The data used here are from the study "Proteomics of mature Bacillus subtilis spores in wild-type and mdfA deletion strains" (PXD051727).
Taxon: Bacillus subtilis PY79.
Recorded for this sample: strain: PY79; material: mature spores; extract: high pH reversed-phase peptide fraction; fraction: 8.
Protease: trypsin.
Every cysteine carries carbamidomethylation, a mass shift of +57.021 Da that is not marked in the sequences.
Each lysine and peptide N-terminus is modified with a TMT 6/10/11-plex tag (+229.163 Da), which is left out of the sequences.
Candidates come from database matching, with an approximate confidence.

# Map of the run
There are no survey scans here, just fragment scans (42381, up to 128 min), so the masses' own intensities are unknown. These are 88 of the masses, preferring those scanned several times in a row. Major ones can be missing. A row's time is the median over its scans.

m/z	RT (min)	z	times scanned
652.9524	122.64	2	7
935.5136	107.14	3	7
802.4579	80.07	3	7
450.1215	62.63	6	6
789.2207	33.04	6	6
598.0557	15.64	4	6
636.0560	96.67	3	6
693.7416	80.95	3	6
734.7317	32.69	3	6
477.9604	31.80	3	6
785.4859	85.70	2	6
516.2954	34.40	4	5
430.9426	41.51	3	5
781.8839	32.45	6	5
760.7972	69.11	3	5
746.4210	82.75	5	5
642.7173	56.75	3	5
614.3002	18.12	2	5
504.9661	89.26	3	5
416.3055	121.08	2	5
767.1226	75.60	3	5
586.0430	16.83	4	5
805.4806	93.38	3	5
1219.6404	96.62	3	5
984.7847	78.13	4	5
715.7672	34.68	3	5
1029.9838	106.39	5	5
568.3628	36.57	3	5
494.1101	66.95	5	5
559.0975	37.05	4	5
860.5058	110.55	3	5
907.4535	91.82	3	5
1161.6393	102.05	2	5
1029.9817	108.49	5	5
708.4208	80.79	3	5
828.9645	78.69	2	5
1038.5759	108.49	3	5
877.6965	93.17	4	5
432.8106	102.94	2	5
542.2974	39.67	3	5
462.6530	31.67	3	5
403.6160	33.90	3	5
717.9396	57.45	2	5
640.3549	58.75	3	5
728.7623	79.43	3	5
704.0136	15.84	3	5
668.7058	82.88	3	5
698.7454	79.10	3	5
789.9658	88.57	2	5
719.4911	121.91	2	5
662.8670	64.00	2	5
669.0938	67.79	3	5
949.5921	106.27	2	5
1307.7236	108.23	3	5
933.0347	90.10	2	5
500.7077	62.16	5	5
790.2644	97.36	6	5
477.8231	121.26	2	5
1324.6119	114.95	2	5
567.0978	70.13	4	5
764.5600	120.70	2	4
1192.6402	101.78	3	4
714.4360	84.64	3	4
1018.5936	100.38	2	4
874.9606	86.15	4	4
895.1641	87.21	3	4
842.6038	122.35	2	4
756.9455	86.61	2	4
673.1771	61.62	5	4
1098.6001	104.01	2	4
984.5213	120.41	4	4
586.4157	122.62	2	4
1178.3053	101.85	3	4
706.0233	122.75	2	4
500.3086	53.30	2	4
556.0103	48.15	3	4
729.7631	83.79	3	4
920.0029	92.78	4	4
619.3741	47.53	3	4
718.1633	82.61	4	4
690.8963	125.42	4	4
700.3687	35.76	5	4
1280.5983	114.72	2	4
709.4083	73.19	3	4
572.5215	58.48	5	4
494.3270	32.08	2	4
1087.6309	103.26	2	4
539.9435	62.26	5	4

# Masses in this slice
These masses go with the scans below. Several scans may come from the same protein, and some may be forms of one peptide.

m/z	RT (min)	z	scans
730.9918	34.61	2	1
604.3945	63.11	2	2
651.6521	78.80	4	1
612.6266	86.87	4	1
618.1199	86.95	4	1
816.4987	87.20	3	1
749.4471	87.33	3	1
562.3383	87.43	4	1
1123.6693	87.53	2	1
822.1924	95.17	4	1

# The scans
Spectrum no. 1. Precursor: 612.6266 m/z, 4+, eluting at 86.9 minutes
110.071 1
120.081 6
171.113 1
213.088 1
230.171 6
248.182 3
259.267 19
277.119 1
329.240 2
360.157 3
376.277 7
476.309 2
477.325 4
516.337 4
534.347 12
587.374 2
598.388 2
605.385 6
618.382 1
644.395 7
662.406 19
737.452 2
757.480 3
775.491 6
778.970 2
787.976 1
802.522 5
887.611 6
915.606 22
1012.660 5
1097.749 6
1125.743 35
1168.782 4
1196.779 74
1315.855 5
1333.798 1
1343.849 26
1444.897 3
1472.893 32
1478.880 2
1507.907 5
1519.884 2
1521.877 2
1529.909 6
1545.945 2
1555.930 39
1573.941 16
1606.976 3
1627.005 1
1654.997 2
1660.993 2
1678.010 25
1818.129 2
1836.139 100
Peak identities:
y1 376.277
y2 477.325
y3 534.347
y4 605.385
y5 662.406
y6 775.491
b3 802.522
b4 915.606
b5 1012.660
b6 1125.743
b7 1196.779
b8 1343.849
b9 1472.893
b10 1573.941
y3-H2O 516.337
y4-H2O 587.374
y5-H2O 644.395
y6-H2O 757.480
b10-H2O 1555.930
b11-H2O 1654.997
a4 887.611
a6 1097.749
a7 1168.782
a8 1315.855
a9 1444.897
a10 1545.945
internal IG 171.113
internal FE 277.119
imm F 120.081
intact tag 230.171
Candidates: {"KTNLPLAFETVIGAGTK": "99%"}

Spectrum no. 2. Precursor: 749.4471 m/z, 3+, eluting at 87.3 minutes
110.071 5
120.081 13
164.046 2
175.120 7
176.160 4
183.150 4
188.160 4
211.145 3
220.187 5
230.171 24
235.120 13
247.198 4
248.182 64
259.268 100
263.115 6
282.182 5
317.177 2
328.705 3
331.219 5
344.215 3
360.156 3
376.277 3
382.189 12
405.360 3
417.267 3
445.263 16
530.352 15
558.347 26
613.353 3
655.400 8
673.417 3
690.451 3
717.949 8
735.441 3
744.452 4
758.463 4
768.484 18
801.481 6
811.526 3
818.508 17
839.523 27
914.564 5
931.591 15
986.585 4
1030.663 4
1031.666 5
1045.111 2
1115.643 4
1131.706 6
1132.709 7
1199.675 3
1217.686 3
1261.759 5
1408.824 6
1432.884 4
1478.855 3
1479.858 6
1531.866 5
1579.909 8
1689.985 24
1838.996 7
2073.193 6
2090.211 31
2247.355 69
Peak identities:
y1 175.120
y4 690.451
y6 818.508
y7 931.591
y8 1030.663
y9 1131.706
y12 1478.855
b1 331.219
b2 445.263
b3 558.347
b4 655.400
b5 768.484
b6 839.523
b7 986.585
b8 1115.643
y4-NH3 673.417
y6-NH3 801.481
y7-NH3 914.564
a2 417.267
a3 530.352
a6 811.526
internal PLA 282.182
imm F 120.081
intact tag 230.171
y8 isotope 1031.666
y9 isotope 1132.709
Candidates: {"TNLPLAFETVIGAGTKR": "99%"}

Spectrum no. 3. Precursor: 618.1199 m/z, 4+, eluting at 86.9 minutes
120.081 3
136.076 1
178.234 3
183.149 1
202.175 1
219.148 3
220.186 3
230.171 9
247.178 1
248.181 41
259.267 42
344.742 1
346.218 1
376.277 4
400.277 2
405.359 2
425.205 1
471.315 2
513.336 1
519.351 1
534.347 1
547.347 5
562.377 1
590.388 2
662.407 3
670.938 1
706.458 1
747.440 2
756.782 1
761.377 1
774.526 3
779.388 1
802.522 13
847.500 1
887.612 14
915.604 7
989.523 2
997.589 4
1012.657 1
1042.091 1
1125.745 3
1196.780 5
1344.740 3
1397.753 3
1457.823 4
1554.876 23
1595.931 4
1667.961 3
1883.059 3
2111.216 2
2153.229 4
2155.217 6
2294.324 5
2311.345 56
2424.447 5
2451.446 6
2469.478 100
Against scan 1, the neutral mass is about 21.97 Da heavier. Shared peaks include scan 1's b3, b4, b5, b6, b7, y1, y3 and y5. Shifted by that mass: scan 1's b10 to 1595.931.
Peak identities:
y1 376.277
y3 534.347
y5 662.407
y11 1344.740
y12 1457.823
y13 1554.876
y14 1667.961
y16 1883.059
b2++ 344.742
b3 802.522
b4 915.604
b5 1012.657
b6 1125.745
b7 1196.780
b10 1595.931
a3 774.526
a4 887.612
precursor 2469.478
imm F 120.081
intact tag 230.171
Candidates: {"KTNLPLAFETVIGAGTK with a sodium ion in place of a proton (+21.982 Da); the site is not settled": "90%"}

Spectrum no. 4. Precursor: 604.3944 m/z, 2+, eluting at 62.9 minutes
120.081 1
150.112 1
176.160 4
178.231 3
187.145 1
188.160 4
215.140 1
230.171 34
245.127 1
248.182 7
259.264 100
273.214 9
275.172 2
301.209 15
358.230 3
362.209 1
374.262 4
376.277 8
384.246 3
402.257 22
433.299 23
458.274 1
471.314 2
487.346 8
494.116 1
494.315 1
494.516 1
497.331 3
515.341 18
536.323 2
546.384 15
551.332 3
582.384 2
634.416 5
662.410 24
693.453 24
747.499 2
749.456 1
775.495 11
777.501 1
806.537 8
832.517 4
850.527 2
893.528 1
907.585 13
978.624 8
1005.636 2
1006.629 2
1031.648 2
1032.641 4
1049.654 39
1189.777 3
Peak identities:
y1 376.277
y2 433.299
y3 546.384
y4 693.453
y5 806.537
y6 907.585
b1 301.209
b2 402.257
b3 515.341
b4 662.410
b5 775.495
b6 832.517
b2-H2O 384.246
b3-H2O 497.331
a1 273.214
a2 374.262
a3 487.346
a4 634.416
a5 747.499
internal TI-CO 187.145
internal TI 215.140
internal TIF 362.209
imm F 120.081
intact tag 230.171
Candidates: {"ATIFLGK": "99%"}

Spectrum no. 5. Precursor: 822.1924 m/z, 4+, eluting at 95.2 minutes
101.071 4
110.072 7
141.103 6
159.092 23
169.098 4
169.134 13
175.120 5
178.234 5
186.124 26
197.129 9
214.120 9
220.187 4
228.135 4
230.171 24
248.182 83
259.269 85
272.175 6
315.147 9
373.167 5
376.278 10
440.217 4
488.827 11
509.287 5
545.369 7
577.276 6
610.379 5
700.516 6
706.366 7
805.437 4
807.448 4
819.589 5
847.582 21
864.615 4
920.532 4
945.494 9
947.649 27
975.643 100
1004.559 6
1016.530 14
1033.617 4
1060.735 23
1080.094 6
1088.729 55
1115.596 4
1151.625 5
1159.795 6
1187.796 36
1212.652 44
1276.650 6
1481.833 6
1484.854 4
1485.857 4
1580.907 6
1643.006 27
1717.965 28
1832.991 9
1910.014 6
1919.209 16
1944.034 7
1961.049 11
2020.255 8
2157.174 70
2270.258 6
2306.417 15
Peak identities:
y1 175.120
y2 272.175
y9 1004.559
y10 1151.625
y4-NH3++ 228.135
y17-H2O 1910.014
imm Q 101.071
imm H 110.072
imm W 159.092
intact tag 230.171
Candidates: {"NVTSQGIGAWIPVQDHVTFGFQLSSLPR isolated at M+2": "50%", "anything else": "50%"}

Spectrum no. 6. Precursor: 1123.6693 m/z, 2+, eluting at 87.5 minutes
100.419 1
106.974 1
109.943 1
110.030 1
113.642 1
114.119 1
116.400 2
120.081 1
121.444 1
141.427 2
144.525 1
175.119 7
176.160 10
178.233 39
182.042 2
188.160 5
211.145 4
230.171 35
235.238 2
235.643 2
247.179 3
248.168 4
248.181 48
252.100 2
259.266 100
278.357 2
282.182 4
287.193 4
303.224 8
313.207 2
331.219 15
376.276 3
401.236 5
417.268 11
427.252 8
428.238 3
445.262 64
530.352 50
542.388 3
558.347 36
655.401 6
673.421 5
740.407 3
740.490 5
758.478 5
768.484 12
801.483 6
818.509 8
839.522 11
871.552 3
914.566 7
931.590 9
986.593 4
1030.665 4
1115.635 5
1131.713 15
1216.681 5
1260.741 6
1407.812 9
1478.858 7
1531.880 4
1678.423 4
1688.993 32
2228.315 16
Same neutral mass as scan 2, at another charge and at about the same time. Recurring here: that scan's b7, b8, y1, y6, y7, y8, y9 and y12.
Peak identities:
y1 175.119
y6 818.509
y7 931.590
y8 1030.665
y9 1131.713
y10 1260.741
y11 1407.812
y12 1478.858
y14 1688.993
b1 331.219
b2 445.262
b3 558.347
b4 655.401
b5 768.484
b6 839.522
b7 986.593
b8 1115.635
b9 1216.681
y4-NH3 673.421
y6-NH3 801.483
y7-NH3 914.566
b2-H2O 427.252
b2-NH3 428.238
a1 303.224
a2 417.268
a3 530.352
a5 740.490
internal LP 211.145
internal PLA 282.182
imm F 120.081
intact tag 230.171
Candidates: {"TNLPLAFETVIGAGTKR": "99%"}

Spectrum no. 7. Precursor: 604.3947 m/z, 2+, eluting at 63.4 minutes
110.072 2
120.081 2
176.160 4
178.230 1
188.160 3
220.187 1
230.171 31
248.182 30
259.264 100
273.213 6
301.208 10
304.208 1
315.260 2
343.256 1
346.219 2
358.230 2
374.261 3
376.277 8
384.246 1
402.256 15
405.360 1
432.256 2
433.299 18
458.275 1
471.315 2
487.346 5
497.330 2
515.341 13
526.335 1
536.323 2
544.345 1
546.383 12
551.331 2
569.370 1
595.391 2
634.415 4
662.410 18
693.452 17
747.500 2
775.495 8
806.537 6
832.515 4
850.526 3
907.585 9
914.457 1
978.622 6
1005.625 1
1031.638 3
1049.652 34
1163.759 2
The same precursor as scan 4. Recurring here: scan 4's b5, b6, y1, y2, y3, y4, y5 and y6.
Peak identities:
y1 376.277
y2 433.299
y3 546.383
y4 693.452
y5 806.537
y6 907.585
b1 301.208
b2 402.256
b3 515.341
b4 662.410
b5 775.495
b6 832.515
b2-H2O 384.246
b3-H2O 497.330
a1 273.213
a2 374.261
a3 487.346
a4 634.415
a5 747.500
precursor-H2O++ 595.391
imm F 120.081
intact tag 230.171
Candidates: {"ATIFLGK": "99%"}

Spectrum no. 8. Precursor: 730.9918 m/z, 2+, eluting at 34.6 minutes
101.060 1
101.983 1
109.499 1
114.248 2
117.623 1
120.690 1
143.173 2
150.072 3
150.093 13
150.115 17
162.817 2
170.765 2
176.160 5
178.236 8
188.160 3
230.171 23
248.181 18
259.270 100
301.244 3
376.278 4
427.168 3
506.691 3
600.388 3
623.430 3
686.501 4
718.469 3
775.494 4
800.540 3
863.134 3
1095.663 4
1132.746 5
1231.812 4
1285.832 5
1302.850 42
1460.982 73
Peak identities:
y1 376.278
y5 718.469
y6 775.494
y7 1132.746
b2 686.501
b4 800.540
a1 301.244
precursor 1460.982
intact tag 230.171
Candidates: {"VKGGLTAK": "85%", "anything else": "15%"}

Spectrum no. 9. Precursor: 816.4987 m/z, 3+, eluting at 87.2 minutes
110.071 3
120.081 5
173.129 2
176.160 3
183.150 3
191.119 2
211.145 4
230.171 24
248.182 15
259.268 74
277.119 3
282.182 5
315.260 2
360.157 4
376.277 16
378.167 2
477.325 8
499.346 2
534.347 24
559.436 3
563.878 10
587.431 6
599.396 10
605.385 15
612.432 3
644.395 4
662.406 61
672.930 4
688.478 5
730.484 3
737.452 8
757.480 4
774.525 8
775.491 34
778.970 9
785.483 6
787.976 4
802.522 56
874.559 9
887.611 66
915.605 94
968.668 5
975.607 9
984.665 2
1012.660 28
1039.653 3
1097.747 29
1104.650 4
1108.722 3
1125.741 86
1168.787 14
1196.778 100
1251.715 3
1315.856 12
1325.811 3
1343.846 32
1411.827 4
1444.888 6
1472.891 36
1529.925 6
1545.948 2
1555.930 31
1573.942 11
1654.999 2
Same neutral mass as scan 1, in a different charge state and at about the same time. Shared peaks include scan 1's b9, b10, y1, y2, y3, y4, y5 and y6.
Peak identities:
y1 376.277
y2 477.325
y3 534.347
y4 605.385
y5 662.406
y6 775.491
y7 874.559
y8 975.607
y9 1104.650
y10 1251.715
b1 587.431
b2 688.478
b3 802.522
b4 915.605
b5 1012.660
b6 1125.741
b7 1196.778
b8 1343.846
b9 1472.891
b10 1573.942
y5-H2O 644.395
y6-H2O 757.480
b6-NH3 1108.722
b10-H2O 1555.930
b11-H2O 1654.999
a1 559.436
a3 774.525
a4 887.611
a5 984.665
a6 1097.747
a7 1168.787
a8 1315.856
a10 1545.948
internal LP-CO 183.150
internal LP 211.145
internal FE 277.119
internal PLA 282.182
internal FET-H2O 360.157
internal FET 378.167
imm F 120.081
intact tag 230.171
Candidates: {"KTNLPLAFETVIGAGTK": "99%"}

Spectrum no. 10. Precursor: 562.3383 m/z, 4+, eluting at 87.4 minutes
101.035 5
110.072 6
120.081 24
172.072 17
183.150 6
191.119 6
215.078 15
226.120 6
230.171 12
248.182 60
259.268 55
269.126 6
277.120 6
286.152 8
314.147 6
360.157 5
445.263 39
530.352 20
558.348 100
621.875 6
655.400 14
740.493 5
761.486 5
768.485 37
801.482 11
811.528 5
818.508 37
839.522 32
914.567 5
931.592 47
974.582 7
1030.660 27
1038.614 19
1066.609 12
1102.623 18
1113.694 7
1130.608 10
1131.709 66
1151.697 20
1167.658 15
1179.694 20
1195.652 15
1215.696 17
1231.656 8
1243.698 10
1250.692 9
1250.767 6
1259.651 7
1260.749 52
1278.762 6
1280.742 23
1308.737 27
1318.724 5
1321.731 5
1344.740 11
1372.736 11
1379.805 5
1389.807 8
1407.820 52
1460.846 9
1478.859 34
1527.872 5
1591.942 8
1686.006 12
Same neutral mass as scan 6, in a different charge state and at about the same time. Shared peaks include scan 6's b6, y6, y7, y8, y9, y10, y11 and y12.
Peak identities:
y5 761.486
y6 818.508
y7 931.592
y8 1030.660
y9 1131.709
y10 1260.749
y11 1407.820
y12 1478.859
y13 1591.942
b2 445.263
b3 558.348
b4 655.400
b5 768.485
b6 839.522
y6-NH3 801.482
y7-NH3 914.567
y9-H2O 1113.694
y10-H2O++ 621.875
y11-H2O 1389.807
y12-H2O 1460.846
a3 530.352
a5 740.493
a6 811.528
internal FE 277.120
imm F 120.081
intact tag 230.171
Candidates: {"TNLPLAFETVIGAGTKR": "99%"}

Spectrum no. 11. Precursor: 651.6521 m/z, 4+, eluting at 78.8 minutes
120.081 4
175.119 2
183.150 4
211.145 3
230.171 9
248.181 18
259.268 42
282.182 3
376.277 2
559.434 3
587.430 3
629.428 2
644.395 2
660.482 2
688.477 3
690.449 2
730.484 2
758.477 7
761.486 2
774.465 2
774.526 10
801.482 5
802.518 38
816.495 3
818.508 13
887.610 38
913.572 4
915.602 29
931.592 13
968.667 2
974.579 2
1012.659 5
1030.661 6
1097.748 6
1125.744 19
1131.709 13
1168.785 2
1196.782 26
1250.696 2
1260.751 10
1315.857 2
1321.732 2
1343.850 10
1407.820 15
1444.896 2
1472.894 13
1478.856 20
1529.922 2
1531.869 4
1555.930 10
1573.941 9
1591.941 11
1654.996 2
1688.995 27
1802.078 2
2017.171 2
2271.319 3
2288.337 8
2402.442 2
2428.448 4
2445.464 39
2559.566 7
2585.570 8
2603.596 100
Against scan 1, the neutral mass is about 156.10 Da heavier. Recurring here: that scan's b3, b4, b5, b6, b7, b8, b9 and b10. Shifted by that mass: scan 1's y3 to 690.449 (y4 here), y4 to 761.486 (y5 here), y5 to 818.508 (y6 here), y6 to 931.592 (y7 here).
Peak identities:
y1 175.119
y4 690.449
y5 761.486
y6 818.508
y7 931.592
y8 1030.661
y9 1131.709
y10 1260.751
y11 1407.820
y12 1478.856
y13 1591.941
y14 1688.995
y15 1802.078
y17 2017.171
b1 587.430
b2 688.477
b3 802.518
b4 915.602
b5 1012.659
b6 1125.744
b7 1196.782
b8 1343.850
b9 1472.894
b10 1573.941
y6-NH3 801.482
b10-H2O 1555.930
b11-H2O 1654.996
a1 559.434
a2 660.482
a3 774.526
a4 887.610
a6 1097.748
a7 1168.785
a8 1315.857
a9 1444.896
precursor 2603.596
internal LP-CO 183.150
internal LP 211.145
internal PLA 282.182
imm F 120.081
intact tag 230.171
Candidates: {"KTNLPLAFETVIGAGTKR": "99%"}

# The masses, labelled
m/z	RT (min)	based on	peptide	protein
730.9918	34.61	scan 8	VKGGLTAK	yfkD
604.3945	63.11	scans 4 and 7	ATIFLGK	yfkD
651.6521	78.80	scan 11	KTNLPLAFETVIGAGTKR	yfkD
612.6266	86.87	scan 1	KTNLPLAFETVIGAGTK	yfkD
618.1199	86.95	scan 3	KTNLPLAFETVIGAGTK with a sodium ion in place of a proton (+21.982 Da); the site is not settled	yfkD
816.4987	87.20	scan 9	KTNLPLAFETVIGAGTK	yfkD
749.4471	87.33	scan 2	TNLPLAFETVIGAGTKR	yfkD
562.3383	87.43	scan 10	TNLPLAFETVIGAGTKR	yfkD
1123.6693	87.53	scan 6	TNLPLAFETVIGAGTKR	yfkD
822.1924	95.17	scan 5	NVTSQGIGAWIPVQDHVTFGFQLSSLPR isolated at M+2 (only a guess)	yfkD, if the peptide is right

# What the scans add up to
- Scans 1, 2, 3, 4, 6, 7, 8, 9, 10 and 11: 5 peptides of Uncharacterized protein YfkD (yfkD, O34579). These scans cover residues 97-103, 148-155 and 173-190 of its 264 residues. Scan 5 may belong here too.